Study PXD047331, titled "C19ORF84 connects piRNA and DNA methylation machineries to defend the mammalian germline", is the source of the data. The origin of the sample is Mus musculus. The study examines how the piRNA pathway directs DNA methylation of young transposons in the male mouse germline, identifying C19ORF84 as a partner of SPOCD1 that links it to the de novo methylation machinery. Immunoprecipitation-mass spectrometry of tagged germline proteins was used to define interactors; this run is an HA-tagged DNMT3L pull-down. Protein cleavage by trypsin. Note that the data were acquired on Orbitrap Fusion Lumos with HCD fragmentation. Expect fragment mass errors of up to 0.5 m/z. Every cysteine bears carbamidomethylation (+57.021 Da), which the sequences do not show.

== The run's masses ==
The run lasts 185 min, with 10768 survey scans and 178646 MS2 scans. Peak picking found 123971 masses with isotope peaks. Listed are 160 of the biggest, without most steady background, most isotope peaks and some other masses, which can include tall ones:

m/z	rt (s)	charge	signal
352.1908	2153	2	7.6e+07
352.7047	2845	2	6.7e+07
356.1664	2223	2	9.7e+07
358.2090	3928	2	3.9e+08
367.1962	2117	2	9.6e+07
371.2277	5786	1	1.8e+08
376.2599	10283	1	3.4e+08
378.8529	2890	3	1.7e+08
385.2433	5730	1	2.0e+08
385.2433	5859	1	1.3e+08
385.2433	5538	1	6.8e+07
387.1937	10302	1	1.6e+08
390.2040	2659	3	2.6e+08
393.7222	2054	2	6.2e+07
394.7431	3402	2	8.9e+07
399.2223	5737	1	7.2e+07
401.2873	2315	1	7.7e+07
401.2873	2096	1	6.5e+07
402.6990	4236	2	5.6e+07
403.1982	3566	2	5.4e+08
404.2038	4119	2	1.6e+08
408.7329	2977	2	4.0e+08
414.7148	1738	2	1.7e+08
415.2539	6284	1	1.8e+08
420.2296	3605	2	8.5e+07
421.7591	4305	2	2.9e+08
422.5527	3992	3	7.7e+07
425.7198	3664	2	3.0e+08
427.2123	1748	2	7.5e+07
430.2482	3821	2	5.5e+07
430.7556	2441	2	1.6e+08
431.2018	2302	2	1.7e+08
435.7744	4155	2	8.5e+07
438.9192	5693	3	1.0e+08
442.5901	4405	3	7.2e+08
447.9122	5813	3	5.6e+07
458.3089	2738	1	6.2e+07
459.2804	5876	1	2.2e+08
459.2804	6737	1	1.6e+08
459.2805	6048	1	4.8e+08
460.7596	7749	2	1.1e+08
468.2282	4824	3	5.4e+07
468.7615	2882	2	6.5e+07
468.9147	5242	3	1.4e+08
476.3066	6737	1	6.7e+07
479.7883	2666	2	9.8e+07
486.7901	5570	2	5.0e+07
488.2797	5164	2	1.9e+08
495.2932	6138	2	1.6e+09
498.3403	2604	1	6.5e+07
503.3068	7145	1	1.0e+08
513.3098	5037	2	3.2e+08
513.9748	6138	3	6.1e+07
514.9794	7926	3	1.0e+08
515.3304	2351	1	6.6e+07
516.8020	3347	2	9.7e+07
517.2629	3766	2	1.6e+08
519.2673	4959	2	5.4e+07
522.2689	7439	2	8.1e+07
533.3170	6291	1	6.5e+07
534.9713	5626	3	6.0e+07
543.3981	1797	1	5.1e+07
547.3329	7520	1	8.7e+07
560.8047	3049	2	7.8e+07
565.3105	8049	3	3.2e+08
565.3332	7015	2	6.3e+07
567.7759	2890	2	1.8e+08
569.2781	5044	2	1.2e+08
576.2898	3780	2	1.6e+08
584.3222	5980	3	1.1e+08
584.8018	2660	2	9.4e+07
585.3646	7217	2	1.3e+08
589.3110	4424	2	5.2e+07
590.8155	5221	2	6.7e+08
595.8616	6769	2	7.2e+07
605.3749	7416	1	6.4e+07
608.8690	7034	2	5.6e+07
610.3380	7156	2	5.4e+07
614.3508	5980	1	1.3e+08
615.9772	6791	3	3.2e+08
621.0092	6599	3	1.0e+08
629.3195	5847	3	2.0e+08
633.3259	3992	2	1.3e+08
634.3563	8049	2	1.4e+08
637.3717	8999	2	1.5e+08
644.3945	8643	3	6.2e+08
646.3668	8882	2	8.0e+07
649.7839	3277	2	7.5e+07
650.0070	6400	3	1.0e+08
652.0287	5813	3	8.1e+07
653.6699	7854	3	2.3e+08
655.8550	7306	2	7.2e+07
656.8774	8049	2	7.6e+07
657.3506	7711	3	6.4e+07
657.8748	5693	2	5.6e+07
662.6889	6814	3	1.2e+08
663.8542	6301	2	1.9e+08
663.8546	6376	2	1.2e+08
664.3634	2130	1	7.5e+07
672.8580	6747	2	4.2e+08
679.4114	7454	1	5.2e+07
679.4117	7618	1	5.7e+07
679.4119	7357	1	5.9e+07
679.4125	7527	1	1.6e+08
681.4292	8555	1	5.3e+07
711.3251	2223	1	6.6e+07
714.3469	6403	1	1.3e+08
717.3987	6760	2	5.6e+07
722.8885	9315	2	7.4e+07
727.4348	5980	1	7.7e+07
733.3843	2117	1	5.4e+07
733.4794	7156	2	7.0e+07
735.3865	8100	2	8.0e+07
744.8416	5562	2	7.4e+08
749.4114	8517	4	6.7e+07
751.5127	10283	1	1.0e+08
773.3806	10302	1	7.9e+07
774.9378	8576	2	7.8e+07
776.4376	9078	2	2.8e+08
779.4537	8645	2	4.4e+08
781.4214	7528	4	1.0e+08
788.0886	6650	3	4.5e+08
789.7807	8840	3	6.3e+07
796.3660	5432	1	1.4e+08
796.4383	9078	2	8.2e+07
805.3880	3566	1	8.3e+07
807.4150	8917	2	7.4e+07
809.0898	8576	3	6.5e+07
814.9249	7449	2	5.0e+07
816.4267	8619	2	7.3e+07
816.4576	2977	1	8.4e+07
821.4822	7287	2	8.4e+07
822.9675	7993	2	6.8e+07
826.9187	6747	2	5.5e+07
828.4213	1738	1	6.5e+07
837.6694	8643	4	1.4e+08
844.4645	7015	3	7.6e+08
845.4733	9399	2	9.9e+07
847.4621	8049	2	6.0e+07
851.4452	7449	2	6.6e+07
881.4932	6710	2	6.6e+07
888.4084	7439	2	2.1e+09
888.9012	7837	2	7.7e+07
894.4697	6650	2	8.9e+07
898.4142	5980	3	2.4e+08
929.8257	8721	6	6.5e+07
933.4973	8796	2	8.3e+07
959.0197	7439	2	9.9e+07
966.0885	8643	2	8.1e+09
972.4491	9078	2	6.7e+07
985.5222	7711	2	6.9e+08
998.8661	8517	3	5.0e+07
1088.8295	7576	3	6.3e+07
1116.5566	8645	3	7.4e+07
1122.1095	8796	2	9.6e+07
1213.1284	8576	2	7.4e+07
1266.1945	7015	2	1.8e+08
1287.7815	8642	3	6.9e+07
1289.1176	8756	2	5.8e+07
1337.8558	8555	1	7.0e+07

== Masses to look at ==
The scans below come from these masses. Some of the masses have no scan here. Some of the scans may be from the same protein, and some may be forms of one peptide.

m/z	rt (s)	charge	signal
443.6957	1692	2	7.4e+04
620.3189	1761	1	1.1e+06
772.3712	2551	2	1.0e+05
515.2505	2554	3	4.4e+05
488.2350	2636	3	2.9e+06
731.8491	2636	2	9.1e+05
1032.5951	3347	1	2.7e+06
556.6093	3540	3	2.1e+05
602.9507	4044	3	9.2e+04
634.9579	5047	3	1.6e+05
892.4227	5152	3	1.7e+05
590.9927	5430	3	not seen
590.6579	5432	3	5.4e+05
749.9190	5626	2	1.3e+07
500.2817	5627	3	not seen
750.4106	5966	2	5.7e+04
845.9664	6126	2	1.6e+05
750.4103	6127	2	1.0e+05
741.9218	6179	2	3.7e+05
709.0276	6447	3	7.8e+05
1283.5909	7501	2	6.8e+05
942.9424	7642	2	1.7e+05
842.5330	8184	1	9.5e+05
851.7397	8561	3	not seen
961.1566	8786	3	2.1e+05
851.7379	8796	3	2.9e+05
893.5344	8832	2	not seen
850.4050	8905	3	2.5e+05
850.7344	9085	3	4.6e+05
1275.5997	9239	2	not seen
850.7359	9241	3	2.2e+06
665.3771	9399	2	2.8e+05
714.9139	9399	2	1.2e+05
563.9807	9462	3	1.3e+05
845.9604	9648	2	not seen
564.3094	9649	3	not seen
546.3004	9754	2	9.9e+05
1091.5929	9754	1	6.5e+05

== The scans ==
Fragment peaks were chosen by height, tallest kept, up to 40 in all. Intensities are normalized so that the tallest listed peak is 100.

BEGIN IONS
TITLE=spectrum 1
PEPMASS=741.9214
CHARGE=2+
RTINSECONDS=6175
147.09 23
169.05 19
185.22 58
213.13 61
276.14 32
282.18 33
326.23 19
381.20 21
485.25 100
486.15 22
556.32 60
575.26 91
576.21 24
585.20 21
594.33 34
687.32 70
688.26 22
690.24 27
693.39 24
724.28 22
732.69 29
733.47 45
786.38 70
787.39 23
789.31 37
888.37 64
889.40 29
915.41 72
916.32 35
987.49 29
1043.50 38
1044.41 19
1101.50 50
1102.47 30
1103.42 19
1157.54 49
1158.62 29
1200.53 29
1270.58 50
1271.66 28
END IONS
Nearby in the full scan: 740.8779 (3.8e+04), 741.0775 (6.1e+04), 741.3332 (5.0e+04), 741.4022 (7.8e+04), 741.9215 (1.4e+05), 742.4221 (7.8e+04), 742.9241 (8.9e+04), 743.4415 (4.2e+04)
Match: IVLNQEVMAPGAIK
Conf.: 99%
Alternative assignments: none in contention
Protein: Cholesterol side-chain cleavage enzyme, mitochondrial (Cyp11a1, Q9QZ82)
Fragment annotation: 147.09 -> y1; 185.22 -> a2; 213.13 -> b2; 326.23 -> b3; 485.25 -> y5; 486.15 -> y5+i; 556.32 -> y6; 687.32 -> y7; 688.26 -> y7+i; 732.69 -> precursor-18(2+); 786.38 -> y8; 787.39 -> y8+i; 915.41 -> y9; 916.32 -> y9+i; 1043.50 -> y10; 1044.41 -> y10+i; 1157.54 -> y11; 1158.62 -> y11+i; 1270.58 -> y12; 1271.66 -> y12+i

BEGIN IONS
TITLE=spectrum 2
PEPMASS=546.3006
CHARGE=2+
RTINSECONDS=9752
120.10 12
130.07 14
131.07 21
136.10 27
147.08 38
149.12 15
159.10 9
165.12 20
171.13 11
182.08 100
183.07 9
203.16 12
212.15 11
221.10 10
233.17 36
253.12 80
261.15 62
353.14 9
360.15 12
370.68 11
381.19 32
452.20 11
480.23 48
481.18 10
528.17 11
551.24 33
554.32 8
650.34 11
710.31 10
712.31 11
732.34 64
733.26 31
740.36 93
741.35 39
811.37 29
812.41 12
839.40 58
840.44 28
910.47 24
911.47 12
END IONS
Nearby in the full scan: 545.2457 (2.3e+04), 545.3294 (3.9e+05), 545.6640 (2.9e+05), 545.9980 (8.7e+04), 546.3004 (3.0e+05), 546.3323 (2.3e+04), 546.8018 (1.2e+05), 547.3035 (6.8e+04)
Match: FLVPPWVAY
Conf.: 99%
Alternative assignments: none in contention
Protein: Cholesterol side-chain cleavage enzyme, mitochondrial (Cyp11a1, Q9QZ82)
Fragment annotation: 136.10 -> imm. Y; 159.10 -> imm. W; 182.08 -> y1; 233.17 -> a2; 253.12 -> y2; 261.15 -> b2; 360.15 -> b3; 554.32 -> b5; 732.34 -> y6; 733.26 -> y6+i; 740.36 -> b6; 741.35 -> b6+i; 839.40 -> b7; 840.44 -> b7+i; 910.47 -> b8; 911.47 -> b8+i

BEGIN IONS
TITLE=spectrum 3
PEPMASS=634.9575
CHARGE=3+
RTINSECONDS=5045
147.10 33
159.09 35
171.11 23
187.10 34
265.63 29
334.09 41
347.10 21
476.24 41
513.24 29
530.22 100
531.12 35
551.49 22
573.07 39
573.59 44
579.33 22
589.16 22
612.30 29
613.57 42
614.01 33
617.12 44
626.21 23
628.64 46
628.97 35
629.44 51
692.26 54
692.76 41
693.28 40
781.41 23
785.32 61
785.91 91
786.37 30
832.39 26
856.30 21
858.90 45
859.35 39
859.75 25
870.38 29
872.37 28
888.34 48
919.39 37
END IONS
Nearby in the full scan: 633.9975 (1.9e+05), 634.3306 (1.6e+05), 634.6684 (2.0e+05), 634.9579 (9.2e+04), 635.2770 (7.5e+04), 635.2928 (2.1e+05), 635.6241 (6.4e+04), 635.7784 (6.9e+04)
Match: GEM(ox)WCVVHGTSLPGNSR
Conf.: 90%
Alternative assignments: none in contention
Protein: Developmental pluripotency-associated protein 4 (Dppa4, Q8CCG4)
Fragment annotation: 159.09 -> imm. W; 187.10 -> b2; 265.63 -> y5(2+); 334.09 -> b3; 513.24 -> y10(2+) or y5-17; 530.22 -> y5; 531.12 -> y5+i; 573.07 -> y15(3+); 612.30 -> y12(2+); 626.21 -> y6-17; 628.97 -> precursor-18(3+); 692.26 -> y13(2+); 785.32 -> y14(2+); 856.30 -> b16-17(2+) or b16-18(2+); 858.90 -> y15(2+); 870.38 -> y9-18; 888.34 -> y9

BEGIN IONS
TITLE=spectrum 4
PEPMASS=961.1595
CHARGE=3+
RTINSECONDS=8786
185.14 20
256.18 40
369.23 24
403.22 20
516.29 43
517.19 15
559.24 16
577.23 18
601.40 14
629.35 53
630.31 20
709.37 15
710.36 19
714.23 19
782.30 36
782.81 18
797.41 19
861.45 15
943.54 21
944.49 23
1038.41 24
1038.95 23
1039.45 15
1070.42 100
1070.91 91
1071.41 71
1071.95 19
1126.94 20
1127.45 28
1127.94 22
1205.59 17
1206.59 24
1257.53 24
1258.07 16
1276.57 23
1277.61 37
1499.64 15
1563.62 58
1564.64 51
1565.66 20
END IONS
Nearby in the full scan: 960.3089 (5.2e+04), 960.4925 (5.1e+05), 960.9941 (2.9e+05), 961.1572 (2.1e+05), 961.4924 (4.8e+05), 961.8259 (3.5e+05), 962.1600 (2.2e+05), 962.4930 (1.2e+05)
Match: AIALFLLPACTFPPPHLEDNM(ox)LCPK
Conf.: 90%
Alternative assignments: none in contention
Protein: Developmental pluripotency-associated protein 4 (Dppa4, Q8CCG4)
Fragment annotation: 185.14 -> b2; 256.18 -> b3; 369.23 -> b4; 516.29 -> b5; 601.40 -> a6; 629.35 -> b6; 630.31 -> b6+i; 714.23 -> y18(3+); 782.30 -> y13(2+); 1070.42 -> y18(2+); 1127.45 -> y19(2+); 1257.53 -> y21(2+); 1563.62 -> y13; 1564.64 -> y13+i

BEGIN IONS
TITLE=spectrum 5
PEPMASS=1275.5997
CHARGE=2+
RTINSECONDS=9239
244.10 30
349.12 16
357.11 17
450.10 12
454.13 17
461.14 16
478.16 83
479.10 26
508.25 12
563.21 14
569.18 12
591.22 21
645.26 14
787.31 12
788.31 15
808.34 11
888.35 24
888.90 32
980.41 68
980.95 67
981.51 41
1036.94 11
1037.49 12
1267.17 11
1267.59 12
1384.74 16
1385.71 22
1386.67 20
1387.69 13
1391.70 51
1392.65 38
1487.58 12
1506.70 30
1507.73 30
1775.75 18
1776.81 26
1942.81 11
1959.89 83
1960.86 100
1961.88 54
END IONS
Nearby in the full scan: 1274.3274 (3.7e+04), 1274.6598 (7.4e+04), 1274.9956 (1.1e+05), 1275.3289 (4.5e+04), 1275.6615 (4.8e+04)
Match: SFNEIPSPGDN(deam)GWLNLYHFWR
Conf.: 85%
Alternative assignments: none in contention
Protein: Cholesterol side-chain cleavage enzyme, mitochondrial (Cyp11a1, Q9QZ82)
Fragment annotation: 349.12 -> b3; 450.10 -> a4; 461.14 -> b4-17; 478.16 -> b4; 479.10 -> b4+i; 508.25 -> y3; 563.21 -> a5; 591.22 -> b5; 645.26 -> y4; 808.34 -> y5; 888.90 -> y14(2+); 980.41 -> y16(2+); 1037.49 -> y17(2+); 1391.70 -> y10; 1392.65 -> y10+i; 1487.58 -> a14; 1506.70 -> y11; 1507.73 -> y11+i; 1775.75 -> y14; 1942.81 -> y16-17; 1959.89 -> y16; 1960.86 -> y16+i

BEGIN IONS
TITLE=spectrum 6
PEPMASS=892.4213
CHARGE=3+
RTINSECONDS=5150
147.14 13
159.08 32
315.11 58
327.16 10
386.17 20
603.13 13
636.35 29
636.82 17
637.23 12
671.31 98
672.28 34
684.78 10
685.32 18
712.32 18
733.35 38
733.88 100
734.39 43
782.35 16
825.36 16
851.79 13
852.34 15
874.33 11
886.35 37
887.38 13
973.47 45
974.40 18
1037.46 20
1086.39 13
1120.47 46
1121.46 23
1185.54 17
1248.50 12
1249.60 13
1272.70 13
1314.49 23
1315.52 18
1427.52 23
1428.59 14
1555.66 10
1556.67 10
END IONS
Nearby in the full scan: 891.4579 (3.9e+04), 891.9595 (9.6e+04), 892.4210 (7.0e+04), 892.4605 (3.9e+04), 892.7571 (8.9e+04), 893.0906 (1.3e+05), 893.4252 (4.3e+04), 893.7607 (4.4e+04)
Match: WSAEEPKEEVELQM(ox)SSQPSTAPAK
Conf.: 99%
Alternative assignments: none in contention
Protein: Developmental pluripotency-associated protein 4 (Dppa4, Q8CCG4)
Fragment annotation: 147.14 -> y1; 159.08 -> imm. W; 315.11 -> y3; 327.16 -> b3-18 or y7-18(2+); 386.17 -> y4; 603.13 -> b5; 671.31 -> y7; 672.28 -> y7+i; 782.35 -> y8-17; 852.34 -> b14(2+); 973.47 -> y10; 974.40 -> y10+i; 1037.46 -> y19(2+); 1086.39 -> b9; 1120.47 -> y11; 1121.46 -> y11+i; 1185.54 -> b10; 1248.50 -> y12; 1314.49 -> b11; 1315.52 -> b11+i; 1427.52 -> b12; 1428.59 -> b12+i; 1555.66 -> b13; 1556.67 -> b13+i

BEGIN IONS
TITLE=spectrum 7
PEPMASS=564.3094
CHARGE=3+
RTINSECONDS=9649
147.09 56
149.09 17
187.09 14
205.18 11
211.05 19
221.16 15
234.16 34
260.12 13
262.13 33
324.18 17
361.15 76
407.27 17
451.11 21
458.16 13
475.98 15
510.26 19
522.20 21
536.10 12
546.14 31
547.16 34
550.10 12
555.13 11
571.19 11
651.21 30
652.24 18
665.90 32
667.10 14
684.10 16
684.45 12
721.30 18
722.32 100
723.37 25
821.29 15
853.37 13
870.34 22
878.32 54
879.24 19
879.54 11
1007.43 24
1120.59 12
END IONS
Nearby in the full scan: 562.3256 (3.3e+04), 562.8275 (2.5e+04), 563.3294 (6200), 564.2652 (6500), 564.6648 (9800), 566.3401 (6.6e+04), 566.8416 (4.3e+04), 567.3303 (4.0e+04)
Match: NFVPLLEGVAQ(deam)DFIK
Conf.: 99%
Alternative assignments: none in contention
Protein: Cholesterol side-chain cleavage enzyme, mitochondrial (Cyp11a1, Q9QZ82)
Fragment annotation: 147.09 -> y1; 234.16 -> a2; 260.12 -> y2; 262.13 -> b2; 361.15 -> b3; 407.27 -> y3 or b7(2+); 458.16 -> b4; 522.20 -> y4; 571.19 -> b5; 651.21 -> y5; 665.90 -> y12(2+); 684.45 -> b6; 722.32 -> y6; 723.37 -> y6+i; 821.29 -> y7; 870.34 -> b8; 878.32 -> y8; 879.24 -> y8+i; 1007.43 -> y9; 1120.59 -> y10

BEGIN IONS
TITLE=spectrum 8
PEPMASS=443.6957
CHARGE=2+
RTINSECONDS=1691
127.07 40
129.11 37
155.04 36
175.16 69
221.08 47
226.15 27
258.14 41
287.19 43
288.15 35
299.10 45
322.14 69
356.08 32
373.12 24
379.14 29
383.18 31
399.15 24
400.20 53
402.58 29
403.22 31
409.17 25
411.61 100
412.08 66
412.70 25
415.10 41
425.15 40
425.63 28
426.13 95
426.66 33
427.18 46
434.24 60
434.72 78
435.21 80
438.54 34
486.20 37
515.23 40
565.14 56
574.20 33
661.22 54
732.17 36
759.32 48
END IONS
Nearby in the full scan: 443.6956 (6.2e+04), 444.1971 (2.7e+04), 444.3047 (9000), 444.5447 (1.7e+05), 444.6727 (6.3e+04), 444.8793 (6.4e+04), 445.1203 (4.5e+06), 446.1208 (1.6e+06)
Match: GPASHDM(ox)R
Conf.: 99%
Alternative assignments: none in contention
Protein: Cleavage stimulation factor subunit 2 tau variant (Cstf2t, Q8C7E9)
Fragment annotation: 127.07 -> a2; 155.04 -> b2; 175.16 -> y1; 226.15 -> b3; 322.14 -> y2; 415.10 -> y7(2+); 434.72 -> precursor-18(2+); 565.14 -> b6; 574.20 -> y4; 661.22 -> y5; 732.17 -> y6

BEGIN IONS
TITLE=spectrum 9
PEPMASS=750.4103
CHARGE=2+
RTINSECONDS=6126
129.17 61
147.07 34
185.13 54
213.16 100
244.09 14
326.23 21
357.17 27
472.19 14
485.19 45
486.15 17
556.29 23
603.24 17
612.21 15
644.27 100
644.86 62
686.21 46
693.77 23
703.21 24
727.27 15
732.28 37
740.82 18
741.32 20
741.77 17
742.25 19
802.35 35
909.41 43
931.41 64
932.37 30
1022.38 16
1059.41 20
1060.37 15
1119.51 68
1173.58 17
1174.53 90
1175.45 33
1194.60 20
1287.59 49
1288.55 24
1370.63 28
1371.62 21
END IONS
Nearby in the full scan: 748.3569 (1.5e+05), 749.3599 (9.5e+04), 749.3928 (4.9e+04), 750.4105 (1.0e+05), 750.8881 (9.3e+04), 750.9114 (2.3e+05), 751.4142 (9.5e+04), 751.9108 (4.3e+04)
Compared with scan 1, the neutral mass is about 16.98 Da heavier. The peaks in common include that scan's b2, b3, y1, y5 and y6. Shifted by that mass: scan 1's y11 to 1174.53, y12 to 1287.59.
Match: IVLN(deam)QEVM(ox)APGAIK
Conf.: 75%
Alternative assignments: IVLNQ(deam)EVM(ox)APGAIK, probability 20%
Protein: Cholesterol side-chain cleavage enzyme, mitochondrial (Cyp11a1, Q9QZ82)
Fragment annotation (top candidate): 147.07 -> y1; 185.13 -> a2; 213.16 -> b2; 326.23 -> b3; 485.19 -> y5; 486.15 -> y5+i; 556.29 -> y6; 644.27 -> y12(2+); 693.77 -> y13(2+); 703.21 -> y7; 741.32 -> precursor-18(2+); 802.35 -> y8; 931.41 -> y9; 932.37 -> y9+i; 1059.41 -> y10; 1060.37 -> y10+i; 1174.53 -> y11; 1175.45 -> y11+i; 1287.59 -> y12; 1288.55 -> y12+i

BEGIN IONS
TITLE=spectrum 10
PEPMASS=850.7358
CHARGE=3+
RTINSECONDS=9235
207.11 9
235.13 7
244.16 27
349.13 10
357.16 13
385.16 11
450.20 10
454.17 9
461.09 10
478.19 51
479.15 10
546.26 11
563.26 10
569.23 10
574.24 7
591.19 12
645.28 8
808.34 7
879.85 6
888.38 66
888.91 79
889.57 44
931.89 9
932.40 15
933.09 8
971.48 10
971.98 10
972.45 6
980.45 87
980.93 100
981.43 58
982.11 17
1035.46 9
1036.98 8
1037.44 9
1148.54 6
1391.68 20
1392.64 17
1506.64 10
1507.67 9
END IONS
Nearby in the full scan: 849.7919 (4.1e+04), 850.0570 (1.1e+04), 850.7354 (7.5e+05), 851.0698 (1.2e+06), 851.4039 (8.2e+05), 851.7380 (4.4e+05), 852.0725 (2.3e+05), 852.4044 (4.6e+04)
Same neutral mass as scan 5, at another charge and at about the same time. Shared peaks include that scan's b4, b5, y4, y5, y10, y11, y14(2+) and y17(2+).
Match: SFNEIPSPGDN(deam)GWLNLYHFWR
Conf.: 95%
Alternative assignments: none in contention
Protein: Cholesterol side-chain cleavage enzyme, mitochondrial (Cyp11a1, Q9QZ82)
Fragment annotation: 207.11 -> a2; 235.13 -> b2; 349.13 -> b3; 450.20 -> a4; 461.09 -> b4-17 or y6(2+); 478.19 -> b4; 479.15 -> b4+i; 563.26 -> a5; 574.24 -> b5-17; 591.19 -> b5; 645.28 -> y4; 808.34 -> y5; 888.91 -> y14(2+); 932.40 -> y15(2+); 971.48 -> y16-18(2+); 980.93 -> y16(2+); 1035.46 -> y7; 1037.44 -> y17(2+); 1148.54 -> y8; 1391.68 -> y10; 1392.64 -> y10+i; 1506.64 -> y11; 1507.67 -> y11+i

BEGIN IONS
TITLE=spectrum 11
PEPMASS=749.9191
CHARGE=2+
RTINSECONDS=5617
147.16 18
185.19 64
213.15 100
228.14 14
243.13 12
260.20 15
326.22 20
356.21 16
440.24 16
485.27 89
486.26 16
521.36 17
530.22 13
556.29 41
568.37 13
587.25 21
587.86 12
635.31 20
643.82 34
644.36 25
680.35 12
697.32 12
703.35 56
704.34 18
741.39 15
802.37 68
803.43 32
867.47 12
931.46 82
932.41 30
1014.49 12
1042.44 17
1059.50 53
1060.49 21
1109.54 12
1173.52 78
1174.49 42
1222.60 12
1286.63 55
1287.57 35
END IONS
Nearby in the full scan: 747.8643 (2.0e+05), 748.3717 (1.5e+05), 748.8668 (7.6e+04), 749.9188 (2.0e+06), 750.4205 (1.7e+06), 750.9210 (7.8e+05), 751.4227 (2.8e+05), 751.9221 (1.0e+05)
Against scan 1, this peptide measures about 16.00 Da heavier. Recurring here: scan 1's b2, b3, y1, y5 and y6. Shifted by that mass: scan 1's y7 to 703.35, y8 to 802.37, y9 to 931.46, y10 to 1059.50, y11 to 1173.52.
Match: IVLNQEVM(ox)APGAIK
Conf.: 99%
Alternative assignments: none in contention
Protein: Cholesterol side-chain cleavage enzyme, mitochondrial (Cyp11a1, Q9QZ82)
Fragment annotation: 147.16 -> y1; 185.19 -> a2; 213.15 -> b2; 243.13 -> y2-17; 260.20 -> y2; 326.22 -> b3; 440.24 -> b4; 485.27 -> y5; 486.26 -> y5+i; 521.36 -> y10-18(2+); 530.22 -> y10(2+); 556.29 -> y6; 568.37 -> b5; 587.25 -> y11(2+); 643.82 -> y12(2+); 680.35 -> b6-17; 697.32 -> b6; 703.35 -> y7; 704.34 -> y7+i; 802.37 -> y8; 803.43 -> y8+i; 931.46 -> y9; 932.41 -> y9+i; 1014.49 -> b9; 1042.44 -> y10-17; 1059.50 -> y10; 1060.49 -> y10+i; 1173.52 -> y11; 1174.49 -> y11+i; 1222.60 -> b12-17; 1286.63 -> y12; 1287.57 -> y12+i

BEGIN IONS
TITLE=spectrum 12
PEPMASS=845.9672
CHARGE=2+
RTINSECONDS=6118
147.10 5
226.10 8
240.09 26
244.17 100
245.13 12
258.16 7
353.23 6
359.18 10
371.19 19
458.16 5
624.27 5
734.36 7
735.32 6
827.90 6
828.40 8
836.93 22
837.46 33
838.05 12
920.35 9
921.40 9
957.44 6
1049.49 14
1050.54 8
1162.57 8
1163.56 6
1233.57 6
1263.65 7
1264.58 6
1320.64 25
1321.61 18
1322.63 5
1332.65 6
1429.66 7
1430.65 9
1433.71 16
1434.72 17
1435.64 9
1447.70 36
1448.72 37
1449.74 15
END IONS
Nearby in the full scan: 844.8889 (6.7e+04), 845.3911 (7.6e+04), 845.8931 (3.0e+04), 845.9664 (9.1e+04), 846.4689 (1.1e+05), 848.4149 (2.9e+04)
Match: EKLGTLESVYIVDPK
Conf.: 99%
Alternative assignments: none in contention
Protein: Cholesterol side-chain cleavage enzyme, mitochondrial (Cyp11a1, Q9QZ82)
Fragment annotation: 147.10 -> y1; 226.10 -> y2-18; 240.09 -> b2-18; 244.17 -> y2; 258.16 -> b2; 353.23 -> b3-18; 359.18 -> y3; 371.19 -> b3; 458.16 -> y4; 624.27 -> b6-18; 734.36 -> y6; 836.93 -> precursor-18(2+); 920.35 -> y8; 957.44 -> b9; 1049.49 -> y9; 1050.54 -> y9+i; 1162.57 -> y10; 1163.56 -> y10+i; 1233.57 -> b11; 1263.65 -> y11; 1264.58 -> y11+i; 1320.64 -> y12; 1321.61 -> y12+i; 1332.65 -> b12; 1429.66 -> b13-18; 1430.65 -> b13-17; 1433.71 -> y13; 1434.72 -> y13+i; 1447.70 -> b13; 1448.72 -> b13+i

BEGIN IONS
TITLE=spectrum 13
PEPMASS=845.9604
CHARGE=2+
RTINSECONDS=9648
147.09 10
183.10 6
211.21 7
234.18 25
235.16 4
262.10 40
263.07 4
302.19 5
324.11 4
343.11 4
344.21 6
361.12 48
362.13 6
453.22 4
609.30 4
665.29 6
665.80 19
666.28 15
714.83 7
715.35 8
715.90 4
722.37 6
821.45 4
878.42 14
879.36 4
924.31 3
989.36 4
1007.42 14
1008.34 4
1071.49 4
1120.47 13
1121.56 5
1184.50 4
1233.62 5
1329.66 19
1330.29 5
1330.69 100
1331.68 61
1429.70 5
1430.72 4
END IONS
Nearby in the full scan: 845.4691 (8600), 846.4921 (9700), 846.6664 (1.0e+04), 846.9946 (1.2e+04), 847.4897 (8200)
Same neutral mass as scan 7, in a different charge state and at about the same time. The peaks in common include scan 7's b3, y1, y6, y7, y8, y9, y10 and y12(2+).
Match: NFVPLLEGVAQ(deam)DFIK
Conf.: 90%
Alternative assignments: none in contention
Protein: Cholesterol side-chain cleavage enzyme, mitochondrial (Cyp11a1, Q9QZ82)
Fragment annotation: 147.09 -> y1; 234.18 -> a2; 262.10 -> b2; 343.11 -> b3-18; 344.21 -> b3-17; 361.12 -> b3; 362.13 -> b3+i; 665.80 -> y12(2+); 715.35 -> y13(2+); 722.37 -> y6; 821.45 -> y7; 878.42 -> y8; 879.36 -> y8+i; 989.36 -> y9-18; 1007.42 -> y9; 1008.34 -> y9+i; 1120.47 -> y10; 1121.56 -> y10+i; 1233.62 -> y11; 1330.69 -> y12; 1331.68 -> y12+i; 1429.70 -> y13; 1430.72 -> y13+i

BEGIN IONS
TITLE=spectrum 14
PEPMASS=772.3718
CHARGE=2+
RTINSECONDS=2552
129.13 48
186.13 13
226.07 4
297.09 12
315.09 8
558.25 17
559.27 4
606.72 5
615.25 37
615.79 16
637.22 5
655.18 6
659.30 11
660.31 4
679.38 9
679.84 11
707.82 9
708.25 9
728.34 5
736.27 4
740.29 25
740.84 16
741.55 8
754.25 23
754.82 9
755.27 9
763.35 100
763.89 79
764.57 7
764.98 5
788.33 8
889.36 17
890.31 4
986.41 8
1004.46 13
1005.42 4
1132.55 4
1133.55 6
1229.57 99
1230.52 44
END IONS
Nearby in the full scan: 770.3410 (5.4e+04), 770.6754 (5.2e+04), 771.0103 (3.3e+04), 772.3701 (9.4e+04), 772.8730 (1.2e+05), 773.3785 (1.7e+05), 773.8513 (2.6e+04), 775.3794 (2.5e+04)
Match: EGKPQDTETPGQTR
Conf.: 99%
Alternative assignments: none in contention
Protein: Developmental pluripotency-associated protein 4 (Dppa4, Q8CCG4)
Fragment annotation: 297.09 -> b3-18; 315.09 -> b3; 558.25 -> y5; 559.27 -> y5+i; 615.25 -> y11(2+); 637.22 -> b6-18; 655.18 -> b6; 659.30 -> y6; 660.31 -> y6+i; 679.38 -> y12(2+); 708.25 -> y13(2+); 728.34 -> a7; 763.35 -> precursor-18(2+); 788.33 -> y7; 889.36 -> y8; 890.31 -> y8+i; 1004.46 -> y9; 1005.42 -> y9+i; 1132.55 -> y10; 1229.57 -> y11; 1230.52 -> y11+i

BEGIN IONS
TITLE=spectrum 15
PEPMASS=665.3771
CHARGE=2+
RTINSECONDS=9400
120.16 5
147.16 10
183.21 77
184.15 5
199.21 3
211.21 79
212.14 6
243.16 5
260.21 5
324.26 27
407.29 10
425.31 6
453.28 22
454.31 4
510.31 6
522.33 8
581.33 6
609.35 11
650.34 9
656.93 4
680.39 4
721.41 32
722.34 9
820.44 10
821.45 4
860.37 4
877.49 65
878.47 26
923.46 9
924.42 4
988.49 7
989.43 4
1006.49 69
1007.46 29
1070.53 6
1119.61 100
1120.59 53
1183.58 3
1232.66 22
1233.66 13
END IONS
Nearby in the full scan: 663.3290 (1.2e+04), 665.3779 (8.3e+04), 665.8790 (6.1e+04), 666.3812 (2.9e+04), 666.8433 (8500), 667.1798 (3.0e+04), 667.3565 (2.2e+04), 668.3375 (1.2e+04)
Compared with scan 7, the neutral mass is about 361.17 Da lighter. The peaks in common include that scan's y1, y2 and y4.
Match: PLLEGVAQDFIK
Conf.: 99%
Alternative assignments: none in contention
Protein: Cholesterol side-chain cleavage enzyme, mitochondrial (Cyp11a1, Q9QZ82)
Fragment annotation: 120.16 -> imm. F; 147.16 -> y1; 183.21 -> a2; 211.21 -> b2; 243.16 -> y2-17; 260.21 -> y2; 324.26 -> b3; 407.29 -> y3; 425.31 -> a4; 453.28 -> b4; 454.31 -> b4+i; 510.31 -> b5; 522.33 -> y4; 581.33 -> a6; 609.35 -> b6; 650.34 -> y5; 680.39 -> b7; 721.41 -> y6; 722.34 -> y6+i; 820.44 -> y7; 821.45 -> y7+i; 860.37 -> y8-17; 877.49 -> y8; 878.47 -> y8+i; 923.46 -> b9; 924.42 -> b9+i; 988.49 -> y9-18; 1006.49 -> y9; 1007.46 -> y9+i; 1070.53 -> b10; 1119.61 -> y10; 1120.59 -> y10+i; 1183.58 -> b11; 1232.66 -> y11; 1233.66 -> y11+i

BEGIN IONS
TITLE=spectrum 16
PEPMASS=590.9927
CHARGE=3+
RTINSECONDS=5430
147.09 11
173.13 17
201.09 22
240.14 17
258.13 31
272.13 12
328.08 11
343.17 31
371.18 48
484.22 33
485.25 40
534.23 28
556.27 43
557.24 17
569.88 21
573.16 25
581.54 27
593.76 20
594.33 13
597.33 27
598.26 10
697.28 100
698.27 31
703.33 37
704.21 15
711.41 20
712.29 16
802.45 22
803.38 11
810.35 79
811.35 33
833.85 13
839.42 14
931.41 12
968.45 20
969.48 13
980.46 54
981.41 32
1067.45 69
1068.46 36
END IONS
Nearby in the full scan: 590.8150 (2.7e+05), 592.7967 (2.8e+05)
Match: DRIVLNQEVM(ox)APGAIK isolated at M+1
Conf.: 98%
Alternative assignments: none in contention
Protein: Cholesterol side-chain cleavage enzyme, mitochondrial (Cyp11a1, Q9QZ82)
Fragment annotation: 147.09 -> y1; 272.13 -> b2; 371.18 -> y4-17; 484.22 -> b4; 485.25 -> y5; 534.23 -> b9(2+); 556.27 -> y6; 557.24 -> y6+i; 597.33 -> b5; 598.26 -> b5+i; 703.33 -> y7; 704.21 -> y7+i; 711.41 -> b6; 802.45 -> y8; 803.38 -> y8+i; 839.42 -> b7; 931.41 -> y9; 968.45 -> b8; 969.48 -> b8+i; 1067.45 -> b9; 1068.46 -> b9+i

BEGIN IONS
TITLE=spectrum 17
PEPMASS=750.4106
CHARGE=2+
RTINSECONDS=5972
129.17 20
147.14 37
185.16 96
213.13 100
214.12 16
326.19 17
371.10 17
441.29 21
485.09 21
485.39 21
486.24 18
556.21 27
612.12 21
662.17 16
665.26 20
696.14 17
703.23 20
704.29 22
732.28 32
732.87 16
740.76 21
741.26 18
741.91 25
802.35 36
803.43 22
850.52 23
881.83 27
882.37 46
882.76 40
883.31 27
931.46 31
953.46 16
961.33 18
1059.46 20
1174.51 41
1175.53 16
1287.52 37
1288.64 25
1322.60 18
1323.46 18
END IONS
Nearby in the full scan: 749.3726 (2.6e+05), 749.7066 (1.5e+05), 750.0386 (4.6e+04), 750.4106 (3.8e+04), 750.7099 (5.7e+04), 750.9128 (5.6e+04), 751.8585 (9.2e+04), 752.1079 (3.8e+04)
Relative to scan 11, this peptide measures about 0.98 Da heavier. The peaks in common include scan 11's b3, y1, y5, y6, y7, y8, y9 and y10.
Match: IVLN(deam)QEVM(ox)APGAIK
Conf.: 98%
Alternative assignments: none in contention
Protein: Cholesterol side-chain cleavage enzyme, mitochondrial (Cyp11a1, Q9QZ82)
Fragment annotation: 129.17 -> y1-18; 147.14 -> y1; 185.16 -> a2; 213.13 -> b2; 326.19 -> b3; 371.10 -> y4-17; 441.29 -> b4; 485.09 -> y5; 556.21 -> y6; 703.23 -> y7; 741.26 -> precursor-18(2+); 802.35 -> y8; 803.43 -> y8+i; 931.46 -> y9; 1059.46 -> y10; 1174.51 -> y11; 1175.53 -> y11+i; 1287.52 -> y12; 1288.64 -> y12+i

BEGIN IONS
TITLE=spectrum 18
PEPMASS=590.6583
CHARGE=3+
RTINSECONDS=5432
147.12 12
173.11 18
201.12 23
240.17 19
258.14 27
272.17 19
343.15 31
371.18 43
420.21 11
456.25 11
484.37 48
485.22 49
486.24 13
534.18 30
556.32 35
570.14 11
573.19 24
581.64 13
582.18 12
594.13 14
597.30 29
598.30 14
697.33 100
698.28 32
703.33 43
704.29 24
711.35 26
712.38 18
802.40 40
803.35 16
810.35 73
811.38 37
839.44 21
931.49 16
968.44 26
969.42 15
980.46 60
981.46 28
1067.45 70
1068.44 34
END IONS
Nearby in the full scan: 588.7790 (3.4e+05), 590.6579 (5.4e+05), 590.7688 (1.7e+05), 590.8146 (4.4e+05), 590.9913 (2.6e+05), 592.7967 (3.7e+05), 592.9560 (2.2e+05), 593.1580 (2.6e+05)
Compared with scan 11, this peptide measures about 271.13 Da heavier. Shared peaks include scan 11's y1, y5, y6, y7, y8 and y9. Shifted by that mass: that scan's b3 to 597.30 (b5 here), b4 to 711.35 (b6 here), b5 to 839.44 (b7 here), b6 to 968.44 (b8 here).
Match: DRIVLNQEVM(ox)APGAIK
Conf.: 99%
Alternative assignments: none in contention
Protein: Cholesterol side-chain cleavage enzyme, mitochondrial (Cyp11a1, Q9QZ82)
Fragment annotation: 147.12 -> y1; 272.17 -> b2; 371.18 -> y4-17; 420.21 -> b7(2+); 456.25 -> a4; 484.37 -> b4 or b8(2+); 485.22 -> y5; 486.24 -> y5+i; 534.18 -> b9(2+); 556.32 -> y6; 597.30 -> b5; 598.30 -> b5+i; 703.33 -> y7; 704.29 -> y7+i; 711.35 -> b6; 802.40 -> y8; 803.35 -> y8+i; 839.44 -> b7; 931.49 -> y9; 968.44 -> b8; 969.42 -> b8+i; 1067.45 -> b9; 1068.44 -> b9+i

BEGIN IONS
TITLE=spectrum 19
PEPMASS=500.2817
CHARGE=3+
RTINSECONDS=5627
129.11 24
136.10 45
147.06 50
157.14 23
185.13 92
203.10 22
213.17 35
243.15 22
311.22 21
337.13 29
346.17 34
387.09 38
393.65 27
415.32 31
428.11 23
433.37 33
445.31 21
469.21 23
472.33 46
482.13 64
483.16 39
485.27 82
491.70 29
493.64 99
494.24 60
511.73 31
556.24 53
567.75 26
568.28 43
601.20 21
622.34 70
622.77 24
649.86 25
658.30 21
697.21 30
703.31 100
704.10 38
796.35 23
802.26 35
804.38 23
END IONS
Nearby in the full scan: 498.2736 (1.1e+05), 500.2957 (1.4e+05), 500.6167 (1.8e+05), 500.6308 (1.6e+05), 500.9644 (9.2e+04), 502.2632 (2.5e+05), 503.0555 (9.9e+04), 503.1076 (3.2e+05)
Same neutral mass as scan 11, at another charge and at about the same time. The peaks in common include that scan's b2, b5, b6, y1, y5, y6, y7 and y8.
Match: IVLNQEVM(ox)APGAIK
Conf.: 99%
Alternative assignments: none in contention
Protein: Cholesterol side-chain cleavage enzyme, mitochondrial (Cyp11a1, Q9QZ82)
Fragment annotation: 129.11 -> y1-18; 147.06 -> y1; 185.13 -> a2; 213.17 -> b2; 243.15 -> y2-17 or y5(2+); 472.33 -> b8(2+); 485.27 -> y5; 494.24 -> precursor-18(3+); 556.24 -> y6; 568.28 -> b5; 697.21 -> b6; 703.31 -> y7; 796.35 -> b7; 802.26 -> y8

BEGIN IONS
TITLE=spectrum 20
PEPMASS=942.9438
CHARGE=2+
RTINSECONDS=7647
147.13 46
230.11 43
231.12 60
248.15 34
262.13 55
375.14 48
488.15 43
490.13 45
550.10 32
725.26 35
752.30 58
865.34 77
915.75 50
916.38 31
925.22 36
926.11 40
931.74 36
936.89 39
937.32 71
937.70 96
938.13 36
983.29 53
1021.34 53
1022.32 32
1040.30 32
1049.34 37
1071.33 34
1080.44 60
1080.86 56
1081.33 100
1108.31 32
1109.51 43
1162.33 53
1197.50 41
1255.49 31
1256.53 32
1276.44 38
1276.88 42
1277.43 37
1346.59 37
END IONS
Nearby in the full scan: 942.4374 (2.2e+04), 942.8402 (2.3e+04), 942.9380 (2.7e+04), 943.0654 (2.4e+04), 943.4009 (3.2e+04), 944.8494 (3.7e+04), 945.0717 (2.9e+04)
Match: Q(deam)QNSGNFSGVISDDLFR
Conf.: 30%
Alternative assignments: QQN(deam)SGNFSGVISDDLFR, probability 20%; QQNSGNFSGVISDDLFR isolated at M+1, probability 10%; QQNSGN(deam)FSGVISDDLFR, probability 10%
Protein: Cholesterol side-chain cleavage enzyme, mitochondrial (Cyp11a1, Q9QZ82), if the peptide is right
Fragment annotation (top candidate): 230.11 -> a2; 550.10 -> y4; 752.30 -> y6; 865.34 -> y7; 1021.34 -> y9; 1022.32 -> y9+i; 1108.31 -> y10; 1255.49 -> y11

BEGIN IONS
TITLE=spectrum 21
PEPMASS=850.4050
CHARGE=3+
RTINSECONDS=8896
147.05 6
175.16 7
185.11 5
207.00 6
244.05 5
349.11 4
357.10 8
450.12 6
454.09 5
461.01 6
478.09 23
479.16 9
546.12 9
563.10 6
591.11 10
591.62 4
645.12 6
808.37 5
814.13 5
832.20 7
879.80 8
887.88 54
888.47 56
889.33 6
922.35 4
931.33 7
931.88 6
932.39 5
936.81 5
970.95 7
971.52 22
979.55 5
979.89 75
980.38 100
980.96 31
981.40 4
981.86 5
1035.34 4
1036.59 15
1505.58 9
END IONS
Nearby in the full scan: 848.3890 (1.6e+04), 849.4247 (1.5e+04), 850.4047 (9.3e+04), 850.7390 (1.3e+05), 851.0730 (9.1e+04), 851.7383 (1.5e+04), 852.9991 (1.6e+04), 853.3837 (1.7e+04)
Relative to scan 5, the neutral mass is about 0.99 Da lighter. The peaks in common include scan 5's b3, b4, b5, y4, y5 and y16(2+).
Match: SFNEIPSPGDNGWLNLYHFWR
Conf.: 99%
Alternative assignments: none in contention
Protein: Cholesterol side-chain cleavage enzyme, mitochondrial (Cyp11a1, Q9QZ82)
Fragment annotation: 207.00 -> a2; 349.11 -> b3; 450.12 -> a4; 478.09 -> b4; 479.16 -> b4+i; 563.10 -> a5; 591.11 -> b5; 645.12 -> y4; 808.37 -> y5; 887.88 -> y14(2+); 922.35 -> y15-18(2+); 931.33 -> y15(2+); 970.95 -> y16-18(2+); 980.38 -> y16(2+); 1035.34 -> y7; 1036.59 -> y17(2+); 1505.58 -> y11

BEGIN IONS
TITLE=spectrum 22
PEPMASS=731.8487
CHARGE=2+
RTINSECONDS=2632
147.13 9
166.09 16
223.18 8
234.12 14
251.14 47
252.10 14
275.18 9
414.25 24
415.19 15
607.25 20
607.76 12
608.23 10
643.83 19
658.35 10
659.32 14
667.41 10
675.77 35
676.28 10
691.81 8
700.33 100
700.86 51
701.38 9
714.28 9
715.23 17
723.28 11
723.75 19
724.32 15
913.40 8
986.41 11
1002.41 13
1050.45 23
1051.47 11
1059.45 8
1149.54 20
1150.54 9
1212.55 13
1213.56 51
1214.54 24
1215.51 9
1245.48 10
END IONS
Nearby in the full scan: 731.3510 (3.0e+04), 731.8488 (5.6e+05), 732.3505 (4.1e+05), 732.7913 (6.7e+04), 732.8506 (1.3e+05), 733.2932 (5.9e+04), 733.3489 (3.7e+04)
Match: IHYHQM(ox)QSFQK
Conf.: 99%
Alternative assignments: none in contention
Protein: Cholesterol side-chain cleavage enzyme, mitochondrial (Cyp11a1, Q9QZ82)
Fragment annotation: 147.13 -> y1; 223.18 -> a2; 251.14 -> b2; 275.18 -> y2; 414.25 -> b3; 675.77 -> y10(2+); 1212.55 -> y9

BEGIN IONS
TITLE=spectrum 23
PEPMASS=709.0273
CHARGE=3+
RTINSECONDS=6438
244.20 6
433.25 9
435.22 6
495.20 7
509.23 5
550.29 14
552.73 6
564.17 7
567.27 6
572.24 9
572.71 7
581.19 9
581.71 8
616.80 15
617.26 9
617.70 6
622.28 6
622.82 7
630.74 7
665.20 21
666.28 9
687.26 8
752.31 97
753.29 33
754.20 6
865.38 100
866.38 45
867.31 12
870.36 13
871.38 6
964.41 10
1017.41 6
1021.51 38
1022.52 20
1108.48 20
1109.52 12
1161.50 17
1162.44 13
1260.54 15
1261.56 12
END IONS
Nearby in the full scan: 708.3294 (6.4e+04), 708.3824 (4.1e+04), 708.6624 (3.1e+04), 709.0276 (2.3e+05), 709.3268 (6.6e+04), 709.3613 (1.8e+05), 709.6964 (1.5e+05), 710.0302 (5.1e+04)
Match: IKQQNSGNFSGVISDDLFR
Conf.: 99%
Alternative assignments: none in contention
Protein: Cholesterol side-chain cleavage enzyme, mitochondrial (Cyp11a1, Q9QZ82)
Fragment annotation: 433.25 -> y7(2+); 435.22 -> y3; 509.23 -> b9(2+); 550.29 -> y4; 552.73 -> b10(2+); 572.24 -> b11-18(2+); 581.19 -> b11(2+); 630.74 -> b12(2+); 665.20 -> y5; 666.28 -> y5+i; 687.26 -> b13(2+); 752.31 -> y6; 753.29 -> y6+i; 865.38 -> y7; 866.38 -> y7+i; 870.36 -> b8; 871.38 -> b8+i; 964.41 -> y8; 1017.41 -> b9; 1021.51 -> y9; 1022.52 -> y9+i; 1108.48 -> y10; 1109.52 -> y10+i; 1161.50 -> b11; 1162.44 -> b11+i; 1260.54 -> b12; 1261.56 -> b12+i

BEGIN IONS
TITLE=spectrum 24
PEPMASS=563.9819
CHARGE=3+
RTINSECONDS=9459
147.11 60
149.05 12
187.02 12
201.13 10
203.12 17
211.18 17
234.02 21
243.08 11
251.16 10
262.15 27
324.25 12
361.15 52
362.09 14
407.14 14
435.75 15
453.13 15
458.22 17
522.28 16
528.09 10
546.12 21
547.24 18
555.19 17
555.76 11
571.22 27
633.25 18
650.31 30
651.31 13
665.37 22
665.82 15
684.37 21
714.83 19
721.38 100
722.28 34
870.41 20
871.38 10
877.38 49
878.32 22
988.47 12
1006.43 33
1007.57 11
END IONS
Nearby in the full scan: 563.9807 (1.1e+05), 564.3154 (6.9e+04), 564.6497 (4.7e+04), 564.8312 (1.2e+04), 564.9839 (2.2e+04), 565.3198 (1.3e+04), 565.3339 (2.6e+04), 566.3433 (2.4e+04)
Compared with scan 13, the neutral mass is about 0.98 Da lighter. Shared peaks include scan 13's b2, b3, y1 and y12(2+).
Match: NFVPLLEGVAQDFIK
Conf.: 90%
Alternative assignments: none in contention
Protein: Cholesterol side-chain cleavage enzyme, mitochondrial (Cyp11a1, Q9QZ82)
Fragment annotation: 147.11 -> y1; 234.02 -> a2; 262.15 -> b2; 361.15 -> b3; 362.09 -> b3+i; 407.14 -> y3 or b7(2+); 435.75 -> b8(2+); 458.22 -> b4; 522.28 -> y4; 571.22 -> b5; 633.25 -> y5-17 or b12-18(2+); 650.31 -> y5; 651.31 -> y5+i; 665.37 -> y12(2+); 684.37 -> b6; 714.83 -> y13(2+); 721.38 -> y6; 722.28 -> y6+i; 870.41 -> b8; 871.38 -> b8+i; 877.38 -> y8; 878.32 -> y8+i; 988.47 -> y9-18; 1006.43 -> y9; 1007.57 -> y9+i

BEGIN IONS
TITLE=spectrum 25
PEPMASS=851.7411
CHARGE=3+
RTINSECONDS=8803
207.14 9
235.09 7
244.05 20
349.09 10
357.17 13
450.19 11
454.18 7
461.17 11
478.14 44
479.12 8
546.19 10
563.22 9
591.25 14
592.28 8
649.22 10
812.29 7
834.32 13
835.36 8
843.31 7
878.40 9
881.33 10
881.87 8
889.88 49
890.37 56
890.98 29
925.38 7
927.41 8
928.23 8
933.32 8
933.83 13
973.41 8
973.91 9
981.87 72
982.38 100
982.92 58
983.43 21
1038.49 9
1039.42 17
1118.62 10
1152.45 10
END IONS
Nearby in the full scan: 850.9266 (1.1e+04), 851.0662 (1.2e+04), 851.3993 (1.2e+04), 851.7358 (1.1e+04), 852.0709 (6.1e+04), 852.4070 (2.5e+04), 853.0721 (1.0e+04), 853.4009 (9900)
Compared with scan 21, the neutral mass is about 4.01 Da heavier. Recurring here: scan 21's b3, b4 and b5. Moved by the same mass, divided by the ion's charge: scan 21's y4 to 649.22, y5 to 812.29, y7 to 1039.42, y14(2+) to 890.37, y15(2+) to 933.83.
Match: SFNEIPSPGDNGWLNLYHFW(kyn)R
Conf.: 85%
Alternative assignments: none in contention
Protein: Cholesterol side-chain cleavage enzyme, mitochondrial (Cyp11a1, Q9QZ82)
Fragment annotation: 207.14 -> a2; 235.09 -> b2; 349.09 -> b3; 450.19 -> a4; 461.17 -> b4-17; 478.14 -> b4; 479.12 -> b4+i; 563.22 -> a5; 591.25 -> b5; 649.22 -> y4; 812.29 -> y5; 881.33 -> y14-17(2+) or y14-18(2+); 890.37 -> y14(2+); 925.38 -> y6; 933.83 -> y15(2+); 982.38 -> y16(2+); 1038.49 -> y17(2+); 1039.42 -> y7; 1152.45 -> y8

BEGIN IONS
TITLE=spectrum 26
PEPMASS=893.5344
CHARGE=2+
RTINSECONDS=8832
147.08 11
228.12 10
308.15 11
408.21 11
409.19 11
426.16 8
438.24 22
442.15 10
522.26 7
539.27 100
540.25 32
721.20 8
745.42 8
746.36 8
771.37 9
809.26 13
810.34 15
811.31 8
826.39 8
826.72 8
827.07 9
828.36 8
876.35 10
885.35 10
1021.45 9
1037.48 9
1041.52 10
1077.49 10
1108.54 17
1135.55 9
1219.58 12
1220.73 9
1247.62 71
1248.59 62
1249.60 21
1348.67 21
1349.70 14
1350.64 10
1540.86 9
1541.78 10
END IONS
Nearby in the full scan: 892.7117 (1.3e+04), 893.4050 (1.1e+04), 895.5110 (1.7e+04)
Match: KVPIPPIPEYLPPVNL
Conf.: 90%
Alternative assignments: none in contention
Protein: Developmental pluripotency-associated protein 4 (Dppa4, Q8CCG4)
Fragment annotation: 228.12 -> b2; 308.15 -> b3-17; 438.24 -> b4; 442.15 -> y4; 522.26 -> y5-17; 539.27 -> y5; 540.25 -> y5+i; 721.20 -> b13(2+); 745.42 -> b7; 828.36 -> b15(2+); 1041.52 -> y9; 1247.62 -> b11; 1248.59 -> b11+i; 1348.67 -> y12; 1349.70 -> y12+i; 1540.86 -> b14

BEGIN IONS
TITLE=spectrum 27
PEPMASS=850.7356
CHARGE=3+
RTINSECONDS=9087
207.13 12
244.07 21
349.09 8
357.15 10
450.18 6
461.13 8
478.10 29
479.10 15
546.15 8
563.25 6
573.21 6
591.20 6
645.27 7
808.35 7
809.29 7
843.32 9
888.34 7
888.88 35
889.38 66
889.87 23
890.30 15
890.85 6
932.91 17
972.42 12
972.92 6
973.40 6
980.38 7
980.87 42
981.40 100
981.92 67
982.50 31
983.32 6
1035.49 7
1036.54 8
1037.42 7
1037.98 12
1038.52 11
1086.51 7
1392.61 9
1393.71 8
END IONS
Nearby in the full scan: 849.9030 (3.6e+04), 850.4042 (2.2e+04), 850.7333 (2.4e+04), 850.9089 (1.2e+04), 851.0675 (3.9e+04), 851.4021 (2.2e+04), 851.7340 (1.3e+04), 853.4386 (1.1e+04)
Match: SFNEIPSPGDN(deam)GWLNLYHFWR
Conf.: 45%
Alternative assignments: SFNEIPSPGDNGWLN(deam)LYHFWR, probability 35%
Protein: Cholesterol side-chain cleavage enzyme, mitochondrial (Cyp11a1, Q9QZ82), if the peptide is right
Fragment annotation (top candidate): 207.13 -> a2; 349.09 -> b3; 450.18 -> a4; 478.10 -> b4; 563.25 -> a5; 573.21 -> b5-18; 591.20 -> b5; 645.27 -> y4; 808.35 -> y5; 888.88 -> y14(2+); 980.87 -> y16(2+); 1035.49 -> y7; 1086.51 -> b19-18(2+)

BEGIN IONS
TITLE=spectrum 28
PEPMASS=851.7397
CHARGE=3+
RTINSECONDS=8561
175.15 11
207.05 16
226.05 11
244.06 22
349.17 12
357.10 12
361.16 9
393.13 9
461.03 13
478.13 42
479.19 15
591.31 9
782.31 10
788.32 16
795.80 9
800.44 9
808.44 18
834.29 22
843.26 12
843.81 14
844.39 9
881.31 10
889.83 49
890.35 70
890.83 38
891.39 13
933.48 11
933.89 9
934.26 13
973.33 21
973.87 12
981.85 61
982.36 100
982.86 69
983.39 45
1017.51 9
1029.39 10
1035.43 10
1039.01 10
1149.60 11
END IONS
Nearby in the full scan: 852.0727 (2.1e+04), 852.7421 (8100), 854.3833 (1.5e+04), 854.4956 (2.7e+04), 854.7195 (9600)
Same precursor as scan 25, but 4 min earlier. A modification may sit on another residue here, which would move the fragments between the two sites. Shared peaks include that scan's b3, b4, b5, y14(2+), y15(2+) and y16(2+).
Match: SFNEIPSPGDNGW(kyn)LNLYHFWR
Conf.: 80%
Alternative assignments: none in contention
Protein: Cholesterol side-chain cleavage enzyme, mitochondrial (Cyp11a1, Q9QZ82), if the peptide is right
Fragment annotation: 175.15 -> y1; 207.05 -> a2; 349.17 -> b3; 361.16 -> y2; 478.13 -> b4; 479.19 -> b4+i; 591.31 -> b5; 808.44 -> y5; 890.35 -> y14(2+); 933.48 -> y15(2+); 982.36 -> y16(2+); 1017.51 -> y7-18; 1035.43 -> y7

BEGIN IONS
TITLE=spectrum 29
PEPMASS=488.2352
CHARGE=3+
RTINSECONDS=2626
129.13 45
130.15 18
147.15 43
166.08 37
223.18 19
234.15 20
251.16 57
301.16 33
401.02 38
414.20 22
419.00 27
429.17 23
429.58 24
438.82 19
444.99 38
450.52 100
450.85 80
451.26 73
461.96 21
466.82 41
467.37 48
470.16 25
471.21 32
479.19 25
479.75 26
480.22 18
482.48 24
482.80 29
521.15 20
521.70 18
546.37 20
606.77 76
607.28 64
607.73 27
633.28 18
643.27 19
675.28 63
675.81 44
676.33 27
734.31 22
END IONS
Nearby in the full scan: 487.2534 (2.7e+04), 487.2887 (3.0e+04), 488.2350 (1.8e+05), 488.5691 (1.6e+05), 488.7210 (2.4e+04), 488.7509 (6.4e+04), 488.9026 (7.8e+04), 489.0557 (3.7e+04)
The same neutral mass as scan 22, in a different charge state and at about the same time. Recurring here: scan 22's b2, b3, y1 and y10(2+).
Match: IHYHQM(ox)QSFQK
Conf.: 99%
Alternative assignments: none in contention
Protein: Cholesterol side-chain cleavage enzyme, mitochondrial (Cyp11a1, Q9QZ82)
Fragment annotation: 129.13 -> y1-18; 147.15 -> y1; 223.18 -> a2; 251.16 -> b2; 414.20 -> b3; 450.85 -> y10(3+); 482.48 -> precursor-18(3+); 521.15 -> b8(2+); 606.77 -> y9(2+); 675.28 -> y10(2+)

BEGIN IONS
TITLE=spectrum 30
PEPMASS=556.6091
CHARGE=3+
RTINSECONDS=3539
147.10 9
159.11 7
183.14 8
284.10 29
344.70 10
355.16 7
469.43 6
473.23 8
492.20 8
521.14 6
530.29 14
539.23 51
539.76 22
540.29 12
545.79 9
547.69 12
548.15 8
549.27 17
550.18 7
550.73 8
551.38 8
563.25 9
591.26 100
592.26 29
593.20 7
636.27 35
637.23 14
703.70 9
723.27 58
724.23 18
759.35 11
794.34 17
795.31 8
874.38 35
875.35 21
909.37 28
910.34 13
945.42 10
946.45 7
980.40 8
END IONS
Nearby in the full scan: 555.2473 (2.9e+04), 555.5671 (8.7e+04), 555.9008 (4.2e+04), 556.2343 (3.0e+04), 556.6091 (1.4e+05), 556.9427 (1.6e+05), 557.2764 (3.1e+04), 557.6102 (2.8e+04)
Match: KYEAVPADASSSSEVK
Conf.: 99%
Alternative assignments: none in contention
Protein: Developmental pluripotency-associated protein 4 (Dppa4, Q8CCG4)
Fragment annotation: 147.10 -> y1; 344.70 -> b6(2+); 473.23 -> b9(2+); 492.20 -> b4; 530.29 -> y11-18(2+); 539.23 -> y11(2+); 549.27 -> y5; 550.18 -> y5+i; 550.73 -> precursor-18(3+); 551.38 -> b11-18(2+); 563.25 -> a5; 591.26 -> b5; 592.26 -> b5+i; 636.27 -> y6; 637.23 -> y6+i; 723.27 -> y7; 724.23 -> y7+i; 759.35 -> b7; 794.34 -> y8; 795.31 -> y8+i; 874.38 -> b8; 875.35 -> b8+i; 909.37 -> y9; 910.34 -> y9+i; 945.42 -> b9; 946.45 -> b9+i; 980.40 -> y10

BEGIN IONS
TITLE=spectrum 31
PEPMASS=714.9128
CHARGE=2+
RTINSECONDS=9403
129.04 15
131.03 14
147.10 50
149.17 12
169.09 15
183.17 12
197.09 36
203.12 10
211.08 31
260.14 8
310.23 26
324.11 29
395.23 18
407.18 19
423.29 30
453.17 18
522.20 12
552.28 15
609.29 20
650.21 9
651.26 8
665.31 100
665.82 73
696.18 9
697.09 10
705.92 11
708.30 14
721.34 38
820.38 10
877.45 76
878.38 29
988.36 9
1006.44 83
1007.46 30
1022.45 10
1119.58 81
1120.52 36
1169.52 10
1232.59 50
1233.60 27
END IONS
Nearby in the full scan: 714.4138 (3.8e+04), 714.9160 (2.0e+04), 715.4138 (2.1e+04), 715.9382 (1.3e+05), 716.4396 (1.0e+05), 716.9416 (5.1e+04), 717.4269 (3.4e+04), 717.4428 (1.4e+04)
Against scan 15, the neutral mass is about 99.07 Da heavier. The two peak together, so the shorter may have broken off the longer in the ion source. The peaks in common include that scan's y4, y5, y6, y7, y8, y9, y10 and y11. Shifted by that mass: that scan's b2 to 310.23 (b3 here), b3 to 423.29 (b4 here), b4 to 552.28 (b5 here), b5 to 609.29 (b6 here), b6 to 708.30 (b7 here).
Match: VPLLEGVAQDFIK
Conf.: 90%
Alternative assignments: none in contention
Protein: Cholesterol side-chain cleavage enzyme, mitochondrial (Cyp11a1, Q9QZ82)
Fragment annotation: 129.04 -> y1-18; 147.10 -> y1; 169.09 -> a2; 197.09 -> b2; 260.14 -> y2; 310.23 -> b3; 395.23 -> a4; 407.18 -> y3; 423.29 -> b4; 522.20 -> y4; 552.28 -> b5; 609.29 -> b6; 650.21 -> y5; 665.31 -> y12(2+); 705.92 -> precursor-18(2+); 708.30 -> b7; 721.34 -> y6; 820.38 -> y7; 877.45 -> y8; 878.38 -> y8+i; 1006.44 -> y9; 1007.46 -> y9+i; 1022.45 -> b10; 1119.58 -> y10; 1120.52 -> y10+i; 1169.52 -> b11; 1232.59 -> y11; 1233.60 -> y11+i

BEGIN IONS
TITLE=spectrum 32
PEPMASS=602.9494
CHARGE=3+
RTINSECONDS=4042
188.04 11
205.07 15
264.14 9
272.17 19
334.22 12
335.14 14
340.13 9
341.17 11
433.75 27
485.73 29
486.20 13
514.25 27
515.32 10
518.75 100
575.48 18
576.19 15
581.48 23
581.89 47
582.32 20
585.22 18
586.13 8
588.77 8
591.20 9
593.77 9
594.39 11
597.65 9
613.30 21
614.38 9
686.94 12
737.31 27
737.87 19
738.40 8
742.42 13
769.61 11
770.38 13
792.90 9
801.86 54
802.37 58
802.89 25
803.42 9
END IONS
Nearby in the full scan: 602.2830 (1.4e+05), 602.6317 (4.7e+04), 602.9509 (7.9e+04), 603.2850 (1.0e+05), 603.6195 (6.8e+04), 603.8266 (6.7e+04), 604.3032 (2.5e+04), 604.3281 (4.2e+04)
Match: GM(ox)ETRPM(ox)ETEVLEPR
Conf.: 99%
Alternative assignments: none in contention
Protein: Cleavage stimulation factor subunit 2 tau variant (Cstf2t, Q8C7E9)
Fragment annotation: 205.07 -> b2; 272.17 -> y2; 334.22 -> b3; 514.25 -> y4; 515.32 -> y4+i; 588.77 -> b10-18(2+); 591.20 -> b5; 613.30 -> y5; 614.38 -> y5+i; 686.94 -> y11(2+); 737.31 -> y12(2+); 742.42 -> y6; 802.37 -> y13(2+)

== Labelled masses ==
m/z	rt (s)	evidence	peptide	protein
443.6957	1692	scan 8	GPASHDM(ox)R	Cstf2t
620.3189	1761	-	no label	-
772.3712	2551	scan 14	EGKPQDTETPGQTR	Dppa4
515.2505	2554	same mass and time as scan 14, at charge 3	EGKPQDTETPGQTR	Dppa4
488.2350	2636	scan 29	IHYHQM(ox)QSFQK	Cyp11a1
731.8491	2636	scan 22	IHYHQM(ox)QSFQK	Cyp11a1
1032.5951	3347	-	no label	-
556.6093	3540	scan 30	KYEAVPADASSSSEVK	Dppa4
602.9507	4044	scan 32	GM(ox)ETRPM(ox)ETEVLEPR	Cstf2t
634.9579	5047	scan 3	GEM(ox)WCVVHGTSLPGNSR	Dppa4
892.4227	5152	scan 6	WSAEEPKEEVELQM(ox)SSQPSTAPAK	Dppa4
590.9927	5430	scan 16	DRIVLNQEVM(ox)APGAIK isolated at M+1	Cyp11a1
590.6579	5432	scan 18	DRIVLNQEVM(ox)APGAIK	Cyp11a1
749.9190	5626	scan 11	IVLNQEVM(ox)APGAIK	Cyp11a1
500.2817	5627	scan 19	IVLNQEVM(ox)APGAIK	Cyp11a1
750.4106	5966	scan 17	IVLN(deam)QEVM(ox)APGAIK	Cyp11a1
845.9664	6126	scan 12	EKLGTLESVYIVDPK	Cyp11a1
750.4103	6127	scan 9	IVLN(deam)QEVM(ox)APGAIK (site uncertain)	Cyp11a1
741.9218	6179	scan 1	IVLNQEVMAPGAIK	Cyp11a1
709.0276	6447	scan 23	IKQQNSGNFSGVISDDLFR	Cyp11a1
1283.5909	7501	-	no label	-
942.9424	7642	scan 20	Q(deam)QNSGNFSGVISDDLFR (only a guess)	Cyp11a1, if the peptide is right
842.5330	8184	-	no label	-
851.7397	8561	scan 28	SFNEIPSPGDNGW(kyn)LNLYHFWR (uncertain)	Cyp11a1, if the peptide is right
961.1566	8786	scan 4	AIALFLLPACTFPPPHLEDNM(ox)LCPK	Dppa4
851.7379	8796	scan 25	SFNEIPSPGDNGWLNLYHFW(kyn)R	Cyp11a1
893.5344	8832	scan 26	KVPIPPIPEYLPPVNL	Dppa4
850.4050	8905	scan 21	SFNEIPSPGDNGWLNLYHFWR	Cyp11a1
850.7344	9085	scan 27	SFNEIPSPGDN(deam)GWLNLYHFWR (only a guess)	Cyp11a1, if the peptide is right
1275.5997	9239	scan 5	SFNEIPSPGDN(deam)GWLNLYHFWR	Cyp11a1
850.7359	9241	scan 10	SFNEIPSPGDN(deam)GWLNLYHFWR	Cyp11a1
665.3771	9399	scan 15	PLLEGVAQDFIK	Cyp11a1
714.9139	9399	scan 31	VPLLEGVAQDFIK	Cyp11a1
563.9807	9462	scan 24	NFVPLLEGVAQDFIK	Cyp11a1
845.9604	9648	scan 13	NFVPLLEGVAQ(deam)DFIK	Cyp11a1
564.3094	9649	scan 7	NFVPLLEGVAQ(deam)DFIK	Cyp11a1
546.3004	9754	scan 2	FLVPPWVAY	Cyp11a1
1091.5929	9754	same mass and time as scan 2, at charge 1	FLVPPWVAY	Cyp11a1

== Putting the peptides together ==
- Scans 1, 2, 5, 7, 9, 10, 11, 12, 13, 15, 16, 17, 18, 19, 21, 22, 23, 24, 25, 29 and 31: 10 peptides of Cholesterol side-chain cleavage enzyme, mitochondrial (Cyp11a1, Q9QZ82). These scans cover residues 44-64, 71-81, 88-102, 118-126, 147-177 and 183-201 of its 526 residues. Scans 20, 27 and 28 may belong here too.
- Scans 3, 4, 6, 14, 26 and 30: 6 peptides of Developmental pluripotency-associated protein 4 (Dppa4, Q8CCG4). These scans cover residues 9-32, 53-66, 68-83, 205-237 and 258-282 of its 296 residues.
- Scans 8 and 32: 2 peptides of Cleavage stimulation factor subunit 2 tau variant (Cstf2t, Q8C7E9). These scans cover residues 383-390 and 427-441 of its 632 residues.